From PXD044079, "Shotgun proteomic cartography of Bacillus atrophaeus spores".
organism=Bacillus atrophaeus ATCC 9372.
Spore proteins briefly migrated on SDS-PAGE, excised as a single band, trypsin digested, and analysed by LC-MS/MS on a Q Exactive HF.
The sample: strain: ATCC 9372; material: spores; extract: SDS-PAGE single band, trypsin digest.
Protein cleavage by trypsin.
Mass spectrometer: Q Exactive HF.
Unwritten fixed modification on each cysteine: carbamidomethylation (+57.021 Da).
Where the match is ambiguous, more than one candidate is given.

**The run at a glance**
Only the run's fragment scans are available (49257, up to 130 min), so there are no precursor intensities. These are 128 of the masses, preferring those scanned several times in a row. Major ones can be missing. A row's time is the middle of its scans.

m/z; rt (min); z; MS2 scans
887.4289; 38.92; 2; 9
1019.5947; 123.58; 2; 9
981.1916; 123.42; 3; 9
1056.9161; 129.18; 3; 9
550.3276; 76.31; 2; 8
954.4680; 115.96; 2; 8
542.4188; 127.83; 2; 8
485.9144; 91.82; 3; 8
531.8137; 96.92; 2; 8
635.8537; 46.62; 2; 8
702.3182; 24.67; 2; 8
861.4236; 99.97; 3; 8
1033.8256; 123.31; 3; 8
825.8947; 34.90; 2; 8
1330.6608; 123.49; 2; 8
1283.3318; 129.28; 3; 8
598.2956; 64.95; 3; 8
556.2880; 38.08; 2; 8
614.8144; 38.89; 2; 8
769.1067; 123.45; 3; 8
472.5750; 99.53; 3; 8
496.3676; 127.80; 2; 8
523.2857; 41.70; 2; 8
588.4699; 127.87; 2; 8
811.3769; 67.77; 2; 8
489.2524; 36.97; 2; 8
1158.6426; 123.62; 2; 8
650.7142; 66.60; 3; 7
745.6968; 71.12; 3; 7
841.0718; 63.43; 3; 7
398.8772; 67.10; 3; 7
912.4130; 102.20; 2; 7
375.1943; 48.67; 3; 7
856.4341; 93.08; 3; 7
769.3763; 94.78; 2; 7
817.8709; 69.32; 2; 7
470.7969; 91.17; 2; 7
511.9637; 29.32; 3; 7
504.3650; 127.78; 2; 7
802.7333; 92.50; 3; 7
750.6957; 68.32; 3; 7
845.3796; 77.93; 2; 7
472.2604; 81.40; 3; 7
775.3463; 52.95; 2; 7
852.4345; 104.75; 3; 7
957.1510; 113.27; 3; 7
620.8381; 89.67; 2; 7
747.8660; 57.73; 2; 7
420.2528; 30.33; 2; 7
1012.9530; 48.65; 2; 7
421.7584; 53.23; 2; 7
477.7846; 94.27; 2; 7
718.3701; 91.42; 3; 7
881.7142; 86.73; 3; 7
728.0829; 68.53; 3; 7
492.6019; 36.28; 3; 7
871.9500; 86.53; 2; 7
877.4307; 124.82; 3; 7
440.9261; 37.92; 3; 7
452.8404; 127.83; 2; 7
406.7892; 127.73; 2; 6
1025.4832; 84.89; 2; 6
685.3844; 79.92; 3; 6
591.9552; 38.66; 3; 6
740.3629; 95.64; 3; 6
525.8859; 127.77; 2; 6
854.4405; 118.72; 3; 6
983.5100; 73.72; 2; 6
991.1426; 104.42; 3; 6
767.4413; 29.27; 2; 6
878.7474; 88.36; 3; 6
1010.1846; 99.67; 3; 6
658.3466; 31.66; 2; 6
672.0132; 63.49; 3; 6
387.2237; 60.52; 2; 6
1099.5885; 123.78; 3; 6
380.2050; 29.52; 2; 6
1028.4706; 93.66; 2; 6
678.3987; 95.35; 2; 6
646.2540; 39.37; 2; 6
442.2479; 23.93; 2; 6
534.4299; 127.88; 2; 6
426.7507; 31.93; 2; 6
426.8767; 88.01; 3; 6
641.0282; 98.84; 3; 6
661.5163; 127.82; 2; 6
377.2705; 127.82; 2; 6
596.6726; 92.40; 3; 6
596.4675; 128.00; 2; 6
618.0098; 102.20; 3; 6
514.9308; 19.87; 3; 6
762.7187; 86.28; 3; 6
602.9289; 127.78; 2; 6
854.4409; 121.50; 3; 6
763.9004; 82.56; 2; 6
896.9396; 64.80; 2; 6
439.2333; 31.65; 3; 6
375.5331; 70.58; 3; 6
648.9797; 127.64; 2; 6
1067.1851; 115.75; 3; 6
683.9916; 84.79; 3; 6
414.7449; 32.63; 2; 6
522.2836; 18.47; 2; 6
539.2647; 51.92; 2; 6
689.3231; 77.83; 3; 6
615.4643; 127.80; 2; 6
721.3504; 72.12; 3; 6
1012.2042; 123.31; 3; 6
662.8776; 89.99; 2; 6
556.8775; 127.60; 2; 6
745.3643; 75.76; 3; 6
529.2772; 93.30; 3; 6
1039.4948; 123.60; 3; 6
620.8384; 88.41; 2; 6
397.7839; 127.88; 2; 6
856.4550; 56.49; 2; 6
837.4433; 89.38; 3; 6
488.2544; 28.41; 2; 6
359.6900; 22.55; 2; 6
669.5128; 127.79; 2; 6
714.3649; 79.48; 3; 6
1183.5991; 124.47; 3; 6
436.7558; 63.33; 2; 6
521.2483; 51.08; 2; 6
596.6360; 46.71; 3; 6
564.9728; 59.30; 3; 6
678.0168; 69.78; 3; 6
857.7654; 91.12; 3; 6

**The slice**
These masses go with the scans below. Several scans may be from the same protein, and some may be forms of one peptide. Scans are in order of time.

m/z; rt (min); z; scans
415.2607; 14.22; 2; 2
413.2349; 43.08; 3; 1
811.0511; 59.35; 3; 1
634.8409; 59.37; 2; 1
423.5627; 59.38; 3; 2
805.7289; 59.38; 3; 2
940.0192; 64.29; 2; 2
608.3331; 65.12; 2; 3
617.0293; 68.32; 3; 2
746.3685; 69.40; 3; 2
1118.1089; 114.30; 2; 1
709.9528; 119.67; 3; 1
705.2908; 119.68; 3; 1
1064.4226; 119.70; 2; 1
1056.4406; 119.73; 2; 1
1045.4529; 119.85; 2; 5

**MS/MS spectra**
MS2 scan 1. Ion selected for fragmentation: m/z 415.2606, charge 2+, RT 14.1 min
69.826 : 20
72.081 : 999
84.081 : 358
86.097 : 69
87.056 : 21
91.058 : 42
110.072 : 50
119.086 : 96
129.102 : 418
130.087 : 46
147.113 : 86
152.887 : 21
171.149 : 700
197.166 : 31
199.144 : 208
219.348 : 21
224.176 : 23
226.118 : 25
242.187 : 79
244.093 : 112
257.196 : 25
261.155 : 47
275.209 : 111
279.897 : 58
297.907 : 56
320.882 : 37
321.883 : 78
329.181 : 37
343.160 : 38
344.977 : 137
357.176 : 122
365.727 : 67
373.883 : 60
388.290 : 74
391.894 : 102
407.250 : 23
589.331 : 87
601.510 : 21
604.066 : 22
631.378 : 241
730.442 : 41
Fragment matches: 72.081 [V immonium]; 171.149 [a2]; 129.102 [y1-H2O]; 84.081 [K-NH3 immonium]; 631.378 [y5]; 199.144 [b2]; 357.176 [internal NEL]; 244.093 [internal NE]; 275.209 [y2]; 147.113 [y1]; 242.187 [internal LK]; 388.290 [y3]; 86.097 [L/I immonium]; 365.727 [y6^2]; 130.087 [y1-NH3]; 730.442 [y6]; 343.160 [internal VNE]; 257.196 [y2-H2O]; 87.056 [N immonium]
Peptide: VVNELKK
Confidence: high
Source protein: Glycerol dehydrogenase (gldA, A0ABM5LTC0)

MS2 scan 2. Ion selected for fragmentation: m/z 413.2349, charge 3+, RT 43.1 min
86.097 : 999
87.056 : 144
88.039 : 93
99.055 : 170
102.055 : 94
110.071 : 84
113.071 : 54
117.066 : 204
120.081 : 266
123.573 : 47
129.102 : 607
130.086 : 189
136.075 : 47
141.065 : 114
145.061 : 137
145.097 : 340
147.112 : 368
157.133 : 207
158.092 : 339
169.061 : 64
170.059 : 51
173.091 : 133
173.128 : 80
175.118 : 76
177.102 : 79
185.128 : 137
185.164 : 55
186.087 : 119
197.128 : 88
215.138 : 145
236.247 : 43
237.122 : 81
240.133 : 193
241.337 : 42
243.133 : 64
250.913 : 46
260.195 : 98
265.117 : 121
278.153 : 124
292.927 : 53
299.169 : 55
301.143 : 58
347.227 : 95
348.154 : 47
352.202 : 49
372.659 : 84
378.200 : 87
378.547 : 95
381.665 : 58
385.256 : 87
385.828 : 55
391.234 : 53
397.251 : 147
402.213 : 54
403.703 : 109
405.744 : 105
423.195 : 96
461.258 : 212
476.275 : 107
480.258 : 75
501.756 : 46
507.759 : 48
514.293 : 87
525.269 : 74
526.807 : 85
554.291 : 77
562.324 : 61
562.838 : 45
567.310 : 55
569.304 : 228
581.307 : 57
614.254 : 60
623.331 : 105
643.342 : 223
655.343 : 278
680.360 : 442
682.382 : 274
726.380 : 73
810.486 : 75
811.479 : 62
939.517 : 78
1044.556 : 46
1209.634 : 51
Fragment matches: 86.097 [L/I immonium]; 129.102 [y1-H2O]; 147.112 [y1]; 158.092 [a2]; 682.382 [y6]; 569.304 [y5]; 461.258 [y8-H2O^2]; 130.086 [y1-NH3]; 397.251 [y3]; 87.056 [a1]; 186.087 [b2]; 405.744 [y7^2]; 260.195 [y2]; 423.195 [internal IGDH]; 102.055 [E immonium]; 88.039 [D immonium]; 526.807 [y9^2]; 110.071 [H immonium]; 939.517 [y8]; 810.486 [y7]; 169.061 [b2-NH3]; 562.324 [y10^2]; 299.169 [b3]
Peptide: NAIEKIGDHLK
Confidence: high
Source protein: Glycerol dehydrogenase (gldA, A0ABM5LTC0)

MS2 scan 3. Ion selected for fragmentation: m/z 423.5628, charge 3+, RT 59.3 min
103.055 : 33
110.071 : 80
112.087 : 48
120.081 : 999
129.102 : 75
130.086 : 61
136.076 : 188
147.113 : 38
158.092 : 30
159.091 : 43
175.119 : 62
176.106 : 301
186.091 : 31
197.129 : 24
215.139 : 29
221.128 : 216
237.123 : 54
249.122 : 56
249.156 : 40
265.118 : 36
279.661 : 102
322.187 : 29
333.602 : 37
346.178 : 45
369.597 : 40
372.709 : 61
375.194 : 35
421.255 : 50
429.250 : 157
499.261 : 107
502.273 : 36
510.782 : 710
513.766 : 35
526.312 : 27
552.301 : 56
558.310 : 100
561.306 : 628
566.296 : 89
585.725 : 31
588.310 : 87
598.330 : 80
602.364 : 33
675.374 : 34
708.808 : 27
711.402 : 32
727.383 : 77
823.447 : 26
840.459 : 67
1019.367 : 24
Fragment matches: 120.081 [F immonium]; 510.782 [y8^2]; 561.306 [y9^2]; 221.128 [a2]; 136.076 [Y immonium]; 429.250 [y7^2]; 588.310 [y5]; 727.383 [y6-NH3]; 840.459 [y7-NH3]; 175.119 [y1]; 372.709 [y6^2]; 249.122 [b2]; 552.301 [y9-H2O^2]; 237.123 [internal TY-CO]; 112.087 [R-NH3 immonium]; 346.178 [y3]; 502.273 [y8-NH3^2]; 265.118 [internal TY]; 158.092 [y1-NH3]
Peptide: FTYIRLENGR
Confidence: high
Source protein: Transporter (BATR1942_10315, A0ABM5LYM9)
Likely also present: RVQDVIHVFR (3+, m/z 423.58): 322.187 [y2]; 421.255 [y3]; 499.261 [b4]; 558.310 [y4]; 598.330 [b5]

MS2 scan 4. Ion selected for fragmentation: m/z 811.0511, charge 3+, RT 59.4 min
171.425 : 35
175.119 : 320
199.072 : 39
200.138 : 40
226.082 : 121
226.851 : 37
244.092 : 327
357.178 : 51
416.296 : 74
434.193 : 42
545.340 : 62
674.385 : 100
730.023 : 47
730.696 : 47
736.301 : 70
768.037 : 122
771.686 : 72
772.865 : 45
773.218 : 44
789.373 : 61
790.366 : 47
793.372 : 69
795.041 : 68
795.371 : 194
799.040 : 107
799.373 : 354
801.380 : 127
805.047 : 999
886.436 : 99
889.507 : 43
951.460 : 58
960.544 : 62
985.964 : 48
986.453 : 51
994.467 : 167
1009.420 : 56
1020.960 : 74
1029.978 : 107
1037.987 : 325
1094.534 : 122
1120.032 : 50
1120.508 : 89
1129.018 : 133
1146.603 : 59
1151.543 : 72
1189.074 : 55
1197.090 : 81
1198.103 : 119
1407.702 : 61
Fragment matches: nothing assigned
Peptide: none found

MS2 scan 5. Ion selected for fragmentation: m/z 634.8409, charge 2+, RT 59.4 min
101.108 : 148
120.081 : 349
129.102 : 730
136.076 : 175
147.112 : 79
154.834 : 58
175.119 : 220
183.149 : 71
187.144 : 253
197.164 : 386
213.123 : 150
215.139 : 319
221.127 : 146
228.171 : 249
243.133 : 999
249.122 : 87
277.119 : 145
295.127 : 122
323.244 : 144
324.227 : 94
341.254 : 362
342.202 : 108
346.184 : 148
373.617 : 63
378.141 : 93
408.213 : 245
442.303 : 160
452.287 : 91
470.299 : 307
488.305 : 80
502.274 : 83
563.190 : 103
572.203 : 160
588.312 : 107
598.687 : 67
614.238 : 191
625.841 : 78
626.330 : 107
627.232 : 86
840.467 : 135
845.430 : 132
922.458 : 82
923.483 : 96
The same neutral mass as scan 3, at another charge and at about the same time. Shared peaks include scan 3's b2, y1, y3 and y5.
Fragment matches: 120.081 [F immonium]; 175.119 [y1]; 136.076 [Y immonium]; 346.184 [y3]; 221.127 [a2]; 840.467 [y7-NH3]; 588.312 [y5]; 626.330 [precursor-NH3^2]; 249.122 [b2]; 502.274 [y8-NH3^2]; 625.841 [precursor-H2O^2]
Peptide: FTYIRLENGR
Confidence: fairly high
Source protein: Transporter (BATR1942_10315, A0ABM5LYM9)

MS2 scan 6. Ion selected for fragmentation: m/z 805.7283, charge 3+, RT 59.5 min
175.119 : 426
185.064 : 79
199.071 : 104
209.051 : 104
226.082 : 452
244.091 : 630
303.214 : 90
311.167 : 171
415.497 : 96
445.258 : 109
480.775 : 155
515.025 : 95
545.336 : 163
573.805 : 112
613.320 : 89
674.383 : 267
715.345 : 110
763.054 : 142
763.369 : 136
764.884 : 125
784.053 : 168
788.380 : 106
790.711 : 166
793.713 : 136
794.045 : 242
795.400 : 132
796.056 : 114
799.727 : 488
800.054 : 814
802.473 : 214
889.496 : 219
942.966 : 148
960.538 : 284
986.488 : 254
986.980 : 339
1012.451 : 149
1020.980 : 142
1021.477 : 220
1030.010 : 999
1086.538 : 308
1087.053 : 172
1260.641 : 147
Fragment matches: nothing assigned
Peptide: none found

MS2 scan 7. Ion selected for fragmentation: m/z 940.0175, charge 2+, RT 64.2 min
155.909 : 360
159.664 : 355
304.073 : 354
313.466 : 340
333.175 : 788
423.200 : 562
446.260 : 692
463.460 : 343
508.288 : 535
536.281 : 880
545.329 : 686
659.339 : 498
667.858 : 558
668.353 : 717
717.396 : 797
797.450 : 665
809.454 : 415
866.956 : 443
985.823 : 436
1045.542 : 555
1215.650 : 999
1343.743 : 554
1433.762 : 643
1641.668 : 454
Fragment matches: 1215.650 [y12]; 536.281 [b5]; 717.396 [b14^2]; 333.175 [y3]; 446.260 [y4]; 545.329 [y5]; 797.450 [y15^2]; 1433.762 [b14]; 423.200 [b4]; 667.858 [b13^2]; 1045.542 [y10]; 1343.743 [y13]; 508.288 [a5]; 659.339 [b13-NH3^2]; 866.956 [b17^2]; 809.454 [b16^2]
Peptide: IGDHLKGIGDQTVVIADK
Confidence: high
Source protein: Glycerol dehydrogenase (gldA, A0ABM5LTC0)

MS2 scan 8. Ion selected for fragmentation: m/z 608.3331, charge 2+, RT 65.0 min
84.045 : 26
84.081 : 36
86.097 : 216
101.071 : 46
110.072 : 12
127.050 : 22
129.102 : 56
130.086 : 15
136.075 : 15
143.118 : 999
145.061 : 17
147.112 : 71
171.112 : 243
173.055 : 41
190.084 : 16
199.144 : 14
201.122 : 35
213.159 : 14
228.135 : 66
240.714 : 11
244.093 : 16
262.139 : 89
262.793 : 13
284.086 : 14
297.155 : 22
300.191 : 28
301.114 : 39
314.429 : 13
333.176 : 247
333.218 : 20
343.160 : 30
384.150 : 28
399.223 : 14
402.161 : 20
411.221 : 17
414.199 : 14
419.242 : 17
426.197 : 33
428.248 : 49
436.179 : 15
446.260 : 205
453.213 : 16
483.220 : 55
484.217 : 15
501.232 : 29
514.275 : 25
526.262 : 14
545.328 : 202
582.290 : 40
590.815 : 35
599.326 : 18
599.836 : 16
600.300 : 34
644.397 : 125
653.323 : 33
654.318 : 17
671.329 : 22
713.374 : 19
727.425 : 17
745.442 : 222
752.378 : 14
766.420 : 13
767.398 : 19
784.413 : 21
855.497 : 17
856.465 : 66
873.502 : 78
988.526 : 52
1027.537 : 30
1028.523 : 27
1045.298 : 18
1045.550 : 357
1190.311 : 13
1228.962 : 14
Against scan 7, this peptide measures about 663.37 Da lighter. The peaks in common include scan 7's y3, y4, y5 and y10.
Fragment matches: 143.118 [a2]; 1045.550 [y10]; 333.176 [y3]; 171.112 [b2]; 745.442 [y7]; 86.097 [L/I immonium]; 446.260 [y4]; 545.328 [y5]; 644.397 [y6]; 262.139 [y2]; 873.502 [y8]; 147.112 [y1]; 228.135 [b3]; 129.102 [y1-H2O]; 988.526 [y9]; 428.248 [y4-H2O]; 101.071 [Q immonium]; 173.055 [internal GD]; 301.114 [internal GDQ]; 84.081 [K-NH3 immonium]; 201.122 [internal TV]; 653.323 [b7-H2O]; 1027.537 [y10-H2O]; 343.160 [b4]; 300.191 [internal TVV]; 1028.523 [y10-NH3]; 84.045 [Q-NH3 immonium]; 514.275 [y10-H2O^2]; 671.329 [b7]; 402.161 [internal GDQT]; 599.326 [precursor-H2O^2]; 145.061 [internal GD-CO]; 855.497 [y8-H2O]; 244.093 [internal DQ]; 130.086 [y1-NH3]; 213.159 [internal VI]; 414.199 [internal IGDQ]; 399.223 [internal VIAD]; 199.144 [internal VV]
Peptide: GIGDQTVVIADK
Confidence: high
Source protein: Glycerol dehydrogenase (gldA, A0ABM5LTC0)

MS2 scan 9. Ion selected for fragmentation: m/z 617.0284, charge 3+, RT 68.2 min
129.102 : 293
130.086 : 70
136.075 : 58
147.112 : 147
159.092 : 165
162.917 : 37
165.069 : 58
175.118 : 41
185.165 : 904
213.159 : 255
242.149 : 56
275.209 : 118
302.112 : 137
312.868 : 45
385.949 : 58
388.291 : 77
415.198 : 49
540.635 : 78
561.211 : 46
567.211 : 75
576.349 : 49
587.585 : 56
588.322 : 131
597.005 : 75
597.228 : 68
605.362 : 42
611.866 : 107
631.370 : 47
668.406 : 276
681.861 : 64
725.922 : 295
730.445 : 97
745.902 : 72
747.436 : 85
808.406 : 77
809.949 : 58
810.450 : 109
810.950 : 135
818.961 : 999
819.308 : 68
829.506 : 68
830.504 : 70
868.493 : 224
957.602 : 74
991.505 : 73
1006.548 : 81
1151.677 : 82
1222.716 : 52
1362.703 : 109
Relative to scan 1, this peptide measures about 1019.56 Da heavier. The peaks in common include scan 1's y1, y2, y3, y5 and y6.
Fragment matches: 818.961 [y14^2]; 185.165 [a2]; 725.922 [y13^2]; 129.102 [y1-H2O]; 668.406 [y12^2]; 213.159 [b2]; 868.493 [y15^2]; 159.092 [W immonium]; 147.112 [y1]; 302.112 [internal WD]; 810.950 [y14-NH3^2+i]; 275.209 [y2]; 810.450 [y14-NH3^2]; 611.866 [y11^2]; 730.445 [y6]; 1151.677 [y10]; 388.291 [y3]; 957.602 [y8]; 830.504 [y7+i]; 130.086 [y1-NH3]; 829.506 [y7]; 809.949 [y14-H2O^2]; 242.149 [internal IAG]; 1222.716 [y11]; 576.349 [y10^2]; 415.198 [internal WDI]; 631.370 [y5]
Peptide: IVWDIAGHKVVNELKK
Confidence: high
Source protein: Glycerol dehydrogenase (gldA, A0ABM5LTC0)

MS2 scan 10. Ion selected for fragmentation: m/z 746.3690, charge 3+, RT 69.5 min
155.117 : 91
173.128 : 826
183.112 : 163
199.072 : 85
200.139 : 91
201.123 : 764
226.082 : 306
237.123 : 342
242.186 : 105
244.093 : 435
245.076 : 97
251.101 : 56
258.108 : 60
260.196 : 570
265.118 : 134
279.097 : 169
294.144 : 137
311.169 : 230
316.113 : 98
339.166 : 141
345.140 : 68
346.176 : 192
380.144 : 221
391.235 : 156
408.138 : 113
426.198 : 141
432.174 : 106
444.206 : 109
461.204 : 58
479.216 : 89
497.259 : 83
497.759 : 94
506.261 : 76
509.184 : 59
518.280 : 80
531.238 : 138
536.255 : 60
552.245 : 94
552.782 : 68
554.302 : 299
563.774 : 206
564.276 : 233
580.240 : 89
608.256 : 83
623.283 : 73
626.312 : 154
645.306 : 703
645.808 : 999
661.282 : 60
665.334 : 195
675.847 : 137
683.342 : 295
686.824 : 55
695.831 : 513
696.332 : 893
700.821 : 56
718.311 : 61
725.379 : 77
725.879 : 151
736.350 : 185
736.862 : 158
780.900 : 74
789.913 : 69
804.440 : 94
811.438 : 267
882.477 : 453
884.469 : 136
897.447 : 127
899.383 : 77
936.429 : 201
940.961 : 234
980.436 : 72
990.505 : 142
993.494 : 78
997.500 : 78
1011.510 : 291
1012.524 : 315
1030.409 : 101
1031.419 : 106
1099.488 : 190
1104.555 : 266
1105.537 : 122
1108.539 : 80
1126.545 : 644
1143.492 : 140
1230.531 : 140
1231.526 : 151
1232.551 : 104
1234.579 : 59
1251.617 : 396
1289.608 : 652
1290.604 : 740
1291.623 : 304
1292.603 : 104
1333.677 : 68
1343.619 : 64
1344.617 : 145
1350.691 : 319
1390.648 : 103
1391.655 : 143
Fragment matches: 260.196 [y2]; 244.093 [b2]; 1251.617 [y11]; 1350.691 [y12]; 226.082 [b2-H2O]; 1104.555 [y10]; 940.961 [y17^2]; 665.334 [y18^3]; 626.312 [y11^2]; 990.505 [y9]; 339.166 [b3-H2O]; 426.198 [b4-H2O]; 531.238 [b5]; 675.847 [y12^2]; 897.447 [y16^2]; 444.206 [b4]; 432.174 [internal SSEQ]; 242.186 [y2-H2O]; 804.440 [y7]; 518.280 [y4]; 997.500 [y18^2]; 725.379 [y13^2]; 780.900 [y14-NH3^2]; 980.436 [b18-H2O^2]; 345.140 [internal SEQ]; 552.782 [y10^2]; 258.108 [internal GEA]; 1234.579 [y11-NH3]
Peptide: ENISSEQVVFNGEASKEEIK
Confidence: high
Source protein: Glycerol dehydrogenase (gldA, A0ABM5LTC0)
Likely also present: VTYDEAKEYMLK (2+, m/z 745.37): 201.123 [b2]; 391.235 [y3]; 479.216 [b4]; 554.302 [y4]; 608.256 [b5]; 683.342 [y5]; 811.438 [y6]; 882.477 [y7]; 936.429 [b8]; 1011.510 [y8]; 1099.488 [b9]; 1126.545 [y9]; 1230.531 [b10]; 1289.608 [y10]; 1343.619 [b11]; 1390.648 [y11]

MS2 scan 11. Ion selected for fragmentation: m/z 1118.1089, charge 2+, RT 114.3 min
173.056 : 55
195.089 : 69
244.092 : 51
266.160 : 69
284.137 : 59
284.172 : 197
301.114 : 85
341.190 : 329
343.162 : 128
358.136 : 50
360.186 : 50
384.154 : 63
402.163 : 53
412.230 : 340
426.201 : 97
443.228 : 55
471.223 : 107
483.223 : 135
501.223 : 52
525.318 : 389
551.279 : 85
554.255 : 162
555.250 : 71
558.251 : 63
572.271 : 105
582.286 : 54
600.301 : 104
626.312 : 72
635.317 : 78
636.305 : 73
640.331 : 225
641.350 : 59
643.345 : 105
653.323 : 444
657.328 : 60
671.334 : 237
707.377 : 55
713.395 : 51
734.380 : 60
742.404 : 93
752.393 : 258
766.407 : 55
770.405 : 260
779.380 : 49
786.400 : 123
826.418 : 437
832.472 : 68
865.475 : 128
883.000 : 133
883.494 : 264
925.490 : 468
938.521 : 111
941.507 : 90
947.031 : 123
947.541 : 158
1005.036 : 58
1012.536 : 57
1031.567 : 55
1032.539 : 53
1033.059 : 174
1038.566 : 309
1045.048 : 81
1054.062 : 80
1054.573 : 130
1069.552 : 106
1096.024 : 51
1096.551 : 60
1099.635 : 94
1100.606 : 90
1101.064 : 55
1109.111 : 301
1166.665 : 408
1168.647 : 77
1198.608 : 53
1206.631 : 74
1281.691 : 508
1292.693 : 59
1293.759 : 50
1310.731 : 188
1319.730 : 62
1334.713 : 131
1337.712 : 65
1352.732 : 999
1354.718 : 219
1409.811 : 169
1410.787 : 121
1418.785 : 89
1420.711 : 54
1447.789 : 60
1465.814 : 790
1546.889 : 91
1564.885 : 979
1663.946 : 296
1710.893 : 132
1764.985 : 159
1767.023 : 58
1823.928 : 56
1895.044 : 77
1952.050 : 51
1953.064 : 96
Against scan 8, this peptide measures about 1019.55 Da heavier. Shared peaks include that scan's b4 and b7. Shifted by that mass: that scan's y1 to 1166.665 (y10 here), y2 to 1281.691 (y11 here), y3 to 1352.732 (y12 here), y4 to 1465.814 (y13 here), y5 to 1564.885 (y14 here).
Fragment matches: 1352.732 [y12]; 1564.885 [y14]; 1465.814 [y13]; 1281.691 [y11]; 925.490 [y8]; 653.323 [b7-H2O]; 826.418 [y7]; 1166.665 [y10]; 525.318 [y5]; 412.230 [y4]; 341.190 [y3]; 1038.566 [y9]; 1109.111 [precursor-H2O^2]; 1663.946 [y15]; 883.494 [b9]; 770.405 [b8]; 752.393 [b8-H2O]; 671.334 [b7]; 640.331 [y6]; 284.172 [y2]; 1310.731 [b13]; 1033.059 [y19^2]; 1409.811 [b14]; 554.255 [b6-H2O]; 1764.985 [y16]; 883.000 [y16^2]; 1710.893 [b16]; 1334.713 [y12-H2O]; 865.475 [b9-H2O]; 343.162 [b4]; 947.031 [y17^2]; 938.521 [y17-NH3^2]; 471.223 [b5]; 1069.552 [b11]; 572.271 [b6]; 643.345 [a7]; 1953.064 [b19+i]; 742.404 [a8]; 1546.889 [y14-H2O]; 301.114 [internal GDQ]; 1045.048 [b20^2]; 1895.044 [b18]; 195.089 [internal GH]; 266.160 [y2-H2O]; 832.472 [y15^2]; 1447.789 [y13-H2O]; 641.350 [y11^2]; 443.228 [a5]; 173.056 [internal GD]; 402.163 [internal GDQT]; 244.092 [internal DQ]; 1952.050 [b19]
Peptide: GIGDQTVVIADKIVWDIAGHK
Confidence: high
Source protein: Glycerol dehydrogenase (gldA, A0ABM5LTC0)

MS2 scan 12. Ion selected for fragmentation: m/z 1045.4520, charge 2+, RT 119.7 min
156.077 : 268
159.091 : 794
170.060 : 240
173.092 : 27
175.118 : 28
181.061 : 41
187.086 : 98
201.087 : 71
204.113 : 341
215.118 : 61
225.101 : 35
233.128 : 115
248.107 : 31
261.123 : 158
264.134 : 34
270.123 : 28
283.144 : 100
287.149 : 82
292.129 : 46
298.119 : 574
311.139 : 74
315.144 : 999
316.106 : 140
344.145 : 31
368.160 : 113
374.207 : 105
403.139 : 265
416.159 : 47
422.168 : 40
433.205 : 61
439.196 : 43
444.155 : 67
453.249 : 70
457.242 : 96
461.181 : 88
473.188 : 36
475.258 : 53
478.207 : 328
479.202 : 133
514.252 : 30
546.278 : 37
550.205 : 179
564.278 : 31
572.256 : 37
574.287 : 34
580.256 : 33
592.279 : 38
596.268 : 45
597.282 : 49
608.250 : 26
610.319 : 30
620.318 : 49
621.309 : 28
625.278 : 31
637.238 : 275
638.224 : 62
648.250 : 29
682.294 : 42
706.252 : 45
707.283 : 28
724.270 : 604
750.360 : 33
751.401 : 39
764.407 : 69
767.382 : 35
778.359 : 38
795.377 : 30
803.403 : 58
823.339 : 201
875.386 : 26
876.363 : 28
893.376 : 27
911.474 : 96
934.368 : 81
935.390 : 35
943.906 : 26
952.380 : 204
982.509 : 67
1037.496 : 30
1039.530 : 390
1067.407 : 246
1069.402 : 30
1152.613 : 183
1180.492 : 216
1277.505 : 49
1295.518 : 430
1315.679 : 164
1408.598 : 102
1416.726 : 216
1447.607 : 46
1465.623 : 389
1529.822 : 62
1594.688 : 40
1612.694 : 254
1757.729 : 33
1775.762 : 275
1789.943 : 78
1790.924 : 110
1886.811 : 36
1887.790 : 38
Fragment matches: 315.144 [b2]; 159.091 [W immonium]; 724.270 [y6]; 298.119 [b2-NH3]; 1295.518 [y11]; 1465.623 [y13]; 478.207 [b3]; 637.238 [y5]; 1775.762 [y15]; 156.077 [y1]; 403.139 [y3]; 1612.694 [y14]; 1067.407 [y9]; 1180.492 [y10]; 952.380 [y8]; 823.339 [y7]; 550.205 [y4]; 316.106 [y2]; 368.160 [internal YFG]; 1408.598 [y12]; 283.144 [internal YF-CO]; 461.181 [b3-NH3]; 287.149 [a2]; 934.368 [y8-H2O]; 311.139 [internal YF]; 433.205 [internal FGID]; 1277.505 [y11-H2O]; 597.282 [a4]; 292.129 [internal QY]; 1447.607 [y13-H2O]; 439.196 [internal QYF]; 682.294 [b5]; 1594.688 [y14-H2O]; 778.359 [b6-NH3]; 473.188 [internal DLDE]; 767.382 [a6]; 264.134 [internal QY-CO]; 1757.729 [y15-H2O]; 344.145 [internal DLD]; 625.278 [b4]; 795.377 [b6]; 893.376 [b7-NH3]; 608.250 [b4-NH3]
Peptide: WQYFGIDLDEVSSFSCH
Confidence: high
Source protein: Transporter (BATR1942_10315, A0ABM5LYM9)
Likely also present: EAVPYLTYLGAFSFQVQR (2+, m/z 1045.04): 175.118 [y1]; 201.087 [b2]; 764.407 [y6]; 911.474 [y7]; 982.509 [y8]; 1039.530 [y9]; 1152.613 [y10]; 1315.679 [y11]; 1416.726 [y12]

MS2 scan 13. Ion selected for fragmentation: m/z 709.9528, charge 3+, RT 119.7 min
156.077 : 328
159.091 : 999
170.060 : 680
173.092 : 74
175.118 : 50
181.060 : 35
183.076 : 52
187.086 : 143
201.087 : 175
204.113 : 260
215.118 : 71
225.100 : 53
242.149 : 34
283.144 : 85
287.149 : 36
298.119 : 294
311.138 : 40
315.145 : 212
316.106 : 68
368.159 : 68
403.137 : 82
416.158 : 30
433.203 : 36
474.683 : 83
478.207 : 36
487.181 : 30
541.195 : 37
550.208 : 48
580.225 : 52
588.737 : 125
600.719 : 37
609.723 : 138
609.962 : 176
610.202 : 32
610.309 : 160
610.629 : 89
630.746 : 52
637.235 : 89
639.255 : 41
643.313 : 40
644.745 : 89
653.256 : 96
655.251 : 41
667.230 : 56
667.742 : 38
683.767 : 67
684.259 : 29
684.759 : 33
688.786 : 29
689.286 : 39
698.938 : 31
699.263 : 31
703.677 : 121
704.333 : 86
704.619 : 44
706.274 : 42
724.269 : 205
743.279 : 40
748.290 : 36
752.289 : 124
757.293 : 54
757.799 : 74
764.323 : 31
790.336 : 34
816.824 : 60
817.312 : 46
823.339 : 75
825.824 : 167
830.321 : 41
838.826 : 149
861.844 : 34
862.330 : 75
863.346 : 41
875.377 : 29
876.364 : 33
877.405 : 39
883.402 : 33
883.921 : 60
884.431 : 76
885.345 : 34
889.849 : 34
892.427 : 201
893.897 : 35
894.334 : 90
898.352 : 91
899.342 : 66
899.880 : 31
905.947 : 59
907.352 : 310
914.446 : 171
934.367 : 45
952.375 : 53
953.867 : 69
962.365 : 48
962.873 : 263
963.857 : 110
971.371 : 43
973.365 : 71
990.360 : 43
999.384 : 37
Against scan 12, this peptide measures about 37.95 Da heavier. The peaks in common include that scan's y1, y2, y3, y4, y5, y6, y7 and y8.
Fragment matches: 159.091 [W immonium]; 156.077 [y1]; 907.352 [y15^2]; 298.119 [b2-NH3]; 962.873 [y16-NH3^2]; 315.145 [b2]; 724.269 [y6]; 825.824 [y14^2]; 752.289 [y13^2]; 898.352 [y15-H2O^2]; 637.235 [y5]; 283.144 [internal YF-CO]; 403.137 [y3]; 823.339 [y7]; 368.159 [internal YFG]; 316.106 [y2]; 816.824 [y14-H2O^2]; 667.230 [y11^2]; 952.375 [y8]; 962.365 [y16-H2O^2]; 550.208 [y4]; 934.367 [y8-H2O]; 971.371 [y16^2]; 311.138 [internal YF]; 743.279 [y13-H2O^2]; 287.149 [a2]; 478.207 [b3]
Peptide: WQYFGIDLDEVSSFSCH + a calcium ion in place of two protons (+37.947 Da) (site open)
Confidence: fairly high
Source protein: Transporter (BATR1942_10315, A0ABM5LYM9)

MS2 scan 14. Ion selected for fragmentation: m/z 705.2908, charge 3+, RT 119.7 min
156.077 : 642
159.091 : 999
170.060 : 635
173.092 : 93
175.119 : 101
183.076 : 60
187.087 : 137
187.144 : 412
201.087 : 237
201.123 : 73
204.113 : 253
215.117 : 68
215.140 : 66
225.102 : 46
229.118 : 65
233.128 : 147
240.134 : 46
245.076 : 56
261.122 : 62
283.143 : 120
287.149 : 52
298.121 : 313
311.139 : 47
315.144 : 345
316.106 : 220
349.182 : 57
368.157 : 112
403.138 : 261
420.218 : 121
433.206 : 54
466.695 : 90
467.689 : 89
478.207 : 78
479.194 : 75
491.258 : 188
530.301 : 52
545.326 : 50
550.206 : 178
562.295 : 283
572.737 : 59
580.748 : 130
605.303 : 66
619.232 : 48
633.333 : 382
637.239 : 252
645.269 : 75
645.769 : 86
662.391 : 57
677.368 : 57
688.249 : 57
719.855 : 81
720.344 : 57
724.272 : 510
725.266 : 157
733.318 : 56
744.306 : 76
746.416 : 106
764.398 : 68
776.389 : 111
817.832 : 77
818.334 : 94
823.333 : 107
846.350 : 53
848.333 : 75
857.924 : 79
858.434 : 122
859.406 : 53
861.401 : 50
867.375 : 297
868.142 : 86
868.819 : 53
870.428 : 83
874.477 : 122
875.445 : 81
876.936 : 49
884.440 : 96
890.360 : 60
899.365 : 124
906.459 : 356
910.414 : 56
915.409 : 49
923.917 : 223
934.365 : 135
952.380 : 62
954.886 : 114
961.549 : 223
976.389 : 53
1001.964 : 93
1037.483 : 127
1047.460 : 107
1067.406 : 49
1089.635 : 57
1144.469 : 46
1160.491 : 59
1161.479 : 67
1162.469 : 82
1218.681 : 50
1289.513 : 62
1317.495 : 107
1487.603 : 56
Compared with scan 12, this peptide measures about 23.96 Da heavier. Recurring here: that scan's y2, y3, y4, y5, y6, y7, y8 and y9.
Fragment matches: 159.091 [W immonium]; 156.077 [y1]; 724.272 [y6]; 315.144 [b2]; 298.121 [b2-NH3]; 403.138 [y3]; 637.239 [y5]; 316.106 [y2]; 550.206 [y4]; 934.365 [b7]; 368.157 [internal YFG]; 823.333 [y7]; 467.689 [y8-H2O^2]; 1162.469 [b9]; 478.207 [b3]; 952.380 [y8]; 287.149 [a2]; 1067.406 [y9]; 619.232 [y5-H2O]; 1144.469 [b9-H2O]
Peptide: WQYFGIDLDEVSSFSCH + an aluminium ion in place of three protons (+23.958 Da) (site open)
Confidence: fairly high
Source protein: Transporter (BATR1942_10315, A0ABM5LYM9)

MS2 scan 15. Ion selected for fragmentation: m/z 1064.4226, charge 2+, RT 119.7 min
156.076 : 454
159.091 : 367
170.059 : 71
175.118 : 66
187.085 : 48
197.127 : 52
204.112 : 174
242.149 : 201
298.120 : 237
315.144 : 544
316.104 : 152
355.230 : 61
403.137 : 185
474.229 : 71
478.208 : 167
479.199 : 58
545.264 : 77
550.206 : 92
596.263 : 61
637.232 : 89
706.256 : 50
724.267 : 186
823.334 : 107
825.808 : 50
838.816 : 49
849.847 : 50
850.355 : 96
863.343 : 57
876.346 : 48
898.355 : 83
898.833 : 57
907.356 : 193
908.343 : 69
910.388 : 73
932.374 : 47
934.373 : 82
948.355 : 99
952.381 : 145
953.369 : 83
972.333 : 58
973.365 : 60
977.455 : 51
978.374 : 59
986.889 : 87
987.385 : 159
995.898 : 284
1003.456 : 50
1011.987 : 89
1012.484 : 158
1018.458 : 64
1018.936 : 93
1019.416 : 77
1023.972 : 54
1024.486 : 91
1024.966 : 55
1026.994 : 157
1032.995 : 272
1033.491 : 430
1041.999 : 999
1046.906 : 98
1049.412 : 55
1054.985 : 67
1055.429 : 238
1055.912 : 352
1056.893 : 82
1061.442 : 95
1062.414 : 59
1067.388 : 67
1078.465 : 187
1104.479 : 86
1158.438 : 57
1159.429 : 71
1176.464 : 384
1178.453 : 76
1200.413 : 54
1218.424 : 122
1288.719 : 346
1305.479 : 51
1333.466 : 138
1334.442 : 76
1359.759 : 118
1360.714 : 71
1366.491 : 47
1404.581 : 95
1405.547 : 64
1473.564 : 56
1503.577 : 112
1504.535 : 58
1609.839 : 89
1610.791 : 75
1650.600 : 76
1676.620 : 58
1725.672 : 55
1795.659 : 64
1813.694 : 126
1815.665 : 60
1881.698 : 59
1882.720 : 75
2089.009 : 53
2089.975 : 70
Same neutral mass as scan 13, at another charge and at about the same time. Shared peaks include that scan's y2, y3, y4, y5, y6, y7, y8 and y15^2.
Fragment matches: 315.144 [b2]; 156.076 [y1]; 1176.464 [b9]; 159.091 [W immonium]; 1055.912 [precursor-NH3^2]; 1055.429 [precursor-H2O^2]; 298.120 [b2-NH3]; 907.356 [y15^2]; 724.267 [y6]; 403.137 [y3]; 478.208 [b3]; 316.104 [y2]; 952.381 [y8]; 1333.466 [y11]; 1813.694 [y15]; 1503.577 [y13]; 823.334 [y7]; 948.355 [b7]; 1061.442 [b8]; 1404.581 [b11]; 550.206 [y4]; 637.232 [y5]; 898.355 [y15-H2O^2]; 934.373 [y8-H2O]; 1159.429 [b9-NH3]; 1158.438 [b9-H2O]; 1049.412 [y9-H2O]; 706.256 [y6-H2O]
Peptide: WQYFGIDLDEVSSFSCH and a calcium ion in place of two protons (+37.947 Da), position not fixed by the fragments
Confidence: fairly high
Source protein: Transporter (BATR1942_10315, A0ABM5LYM9)

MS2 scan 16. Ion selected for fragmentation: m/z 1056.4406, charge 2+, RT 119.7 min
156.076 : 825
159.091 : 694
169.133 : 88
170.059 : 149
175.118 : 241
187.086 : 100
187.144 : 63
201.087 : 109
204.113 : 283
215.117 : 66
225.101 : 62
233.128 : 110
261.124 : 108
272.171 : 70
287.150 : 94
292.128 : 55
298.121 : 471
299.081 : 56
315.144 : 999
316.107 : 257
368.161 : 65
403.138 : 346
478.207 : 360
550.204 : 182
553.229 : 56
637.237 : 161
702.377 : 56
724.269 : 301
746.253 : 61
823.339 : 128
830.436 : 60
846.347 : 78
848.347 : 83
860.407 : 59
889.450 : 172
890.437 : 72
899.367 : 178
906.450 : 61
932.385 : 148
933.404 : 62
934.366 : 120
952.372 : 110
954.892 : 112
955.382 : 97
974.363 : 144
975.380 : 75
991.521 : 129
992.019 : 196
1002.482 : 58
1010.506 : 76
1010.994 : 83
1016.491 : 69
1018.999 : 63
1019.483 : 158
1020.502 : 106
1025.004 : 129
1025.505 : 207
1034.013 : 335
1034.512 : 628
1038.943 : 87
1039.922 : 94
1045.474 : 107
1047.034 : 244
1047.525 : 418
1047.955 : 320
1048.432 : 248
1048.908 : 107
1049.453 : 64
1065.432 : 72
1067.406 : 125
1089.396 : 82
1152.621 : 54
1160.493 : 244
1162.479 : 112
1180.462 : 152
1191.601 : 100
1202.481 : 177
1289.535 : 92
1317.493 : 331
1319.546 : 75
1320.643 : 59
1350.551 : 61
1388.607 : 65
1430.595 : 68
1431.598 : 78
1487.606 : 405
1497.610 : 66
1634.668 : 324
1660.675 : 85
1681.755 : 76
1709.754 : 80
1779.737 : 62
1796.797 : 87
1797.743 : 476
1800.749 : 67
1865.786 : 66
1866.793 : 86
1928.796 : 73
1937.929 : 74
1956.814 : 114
Against scan 12, this peptide measures about 21.98 Da heavier. Recurring here: that scan's y2, y3, y4, y5, y6, y7, y8 and y9. Shifted by that mass: that scan's y11 to 1317.493, y12 to 1430.595, y13 to 1487.606, y14 to 1634.668, y15 to 1797.743.
Fragment matches: 315.144 [b2]; 156.076 [y1]; 159.091 [W immonium]; 1797.743 [y15]; 298.121 [b2-NH3]; 1487.606 [y13]; 478.207 [b3]; 403.138 [y3]; 1317.493 [y11]; 1634.668 [y14]; 724.269 [y6]; 316.107 [y2]; 1160.493 [b9]; 550.204 [y4]; 899.367 [y15^2]; 637.237 [y5]; 932.385 [b7]; 823.339 [y7]; 1067.406 [y9]; 934.366 [y8-H2O]; 1956.814 [b16]; 954.892 [y16-NH3^2]; 1162.479 [y10-H2O]; 952.372 [y8]; 1045.474 [b8]; 287.150 [a2]; 1289.535 [b10]; 1709.754 [b14]; 1431.598 [y12+i]; 1681.755 [a14]; 1928.796 [a16]; 1430.595 [y12]; 368.161 [internal YFG]; 1388.607 [b11]; 1779.737 [b15-NH3]; 292.128 [internal QY]
Peptide: WQYFGIDLDEVSSFSCH with a sodium ion in place of a proton (+21.982 Da); the site is not settled
Confidence: fairly high
Source protein: Transporter (BATR1942_10315, A0ABM5LYM9)

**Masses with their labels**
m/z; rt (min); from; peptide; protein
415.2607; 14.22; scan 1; VVNELKK; gldA
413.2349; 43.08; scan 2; NAIEKIGDHLK; gldA
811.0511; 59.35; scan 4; not assigned; -
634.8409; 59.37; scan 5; FTYIRLENGR; Transporter (A0ABM5LYM9)
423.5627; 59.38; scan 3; FTYIRLENGR; Transporter (A0ABM5LYM9)
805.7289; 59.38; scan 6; not assigned; -
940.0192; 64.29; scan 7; IGDHLKGIGDQTVVIADK; gldA
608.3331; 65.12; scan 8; GIGDQTVVIADK; gldA
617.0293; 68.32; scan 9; IVWDIAGHKVVNELKK; gldA
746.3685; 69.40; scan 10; ENISSEQVVFNGEASKEEIK; gldA
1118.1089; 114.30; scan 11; GIGDQTVVIADKIVWDIAGHK; gldA
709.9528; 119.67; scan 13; WQYFGIDLDEVSSFSCH, carrying a calcium ion in place of two protons (+37.947 Da) at an undetermined site; Transporter (A0ABM5LYM9)
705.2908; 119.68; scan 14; WQYFGIDLDEVSSFSCH with an aluminium ion in place of three protons (+23.958 Da) (unlocalised); Transporter (A0ABM5LYM9)
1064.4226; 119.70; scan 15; WQYFGIDLDEVSSFSCH with a calcium ion in place of two protons (+37.947 Da) (unlocalised); Transporter (A0ABM5LYM9)
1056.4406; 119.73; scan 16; WQYFGIDLDEVSSFSCH + a sodium ion in place of a proton (+21.982 Da) (site open); Transporter (A0ABM5LYM9)
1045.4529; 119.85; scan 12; WQYFGIDLDEVSSFSCH; Transporter (A0ABM5LYM9)

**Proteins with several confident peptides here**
- Scans 1, 2, 7, 8, 9, 10 and 11: 7 peptides of Glycerol dehydrogenase (gldA, A0ABM5LTC0). These scans cover residues 51-109 of its 403 residues.
- Scans 3, 5, 12, 13, 14, 15 and 16: 2 peptides of Transporter (BATR1942_10315, A0ABM5LYM9). These scans cover residues 74-83 and 109-125 of its 125 residues.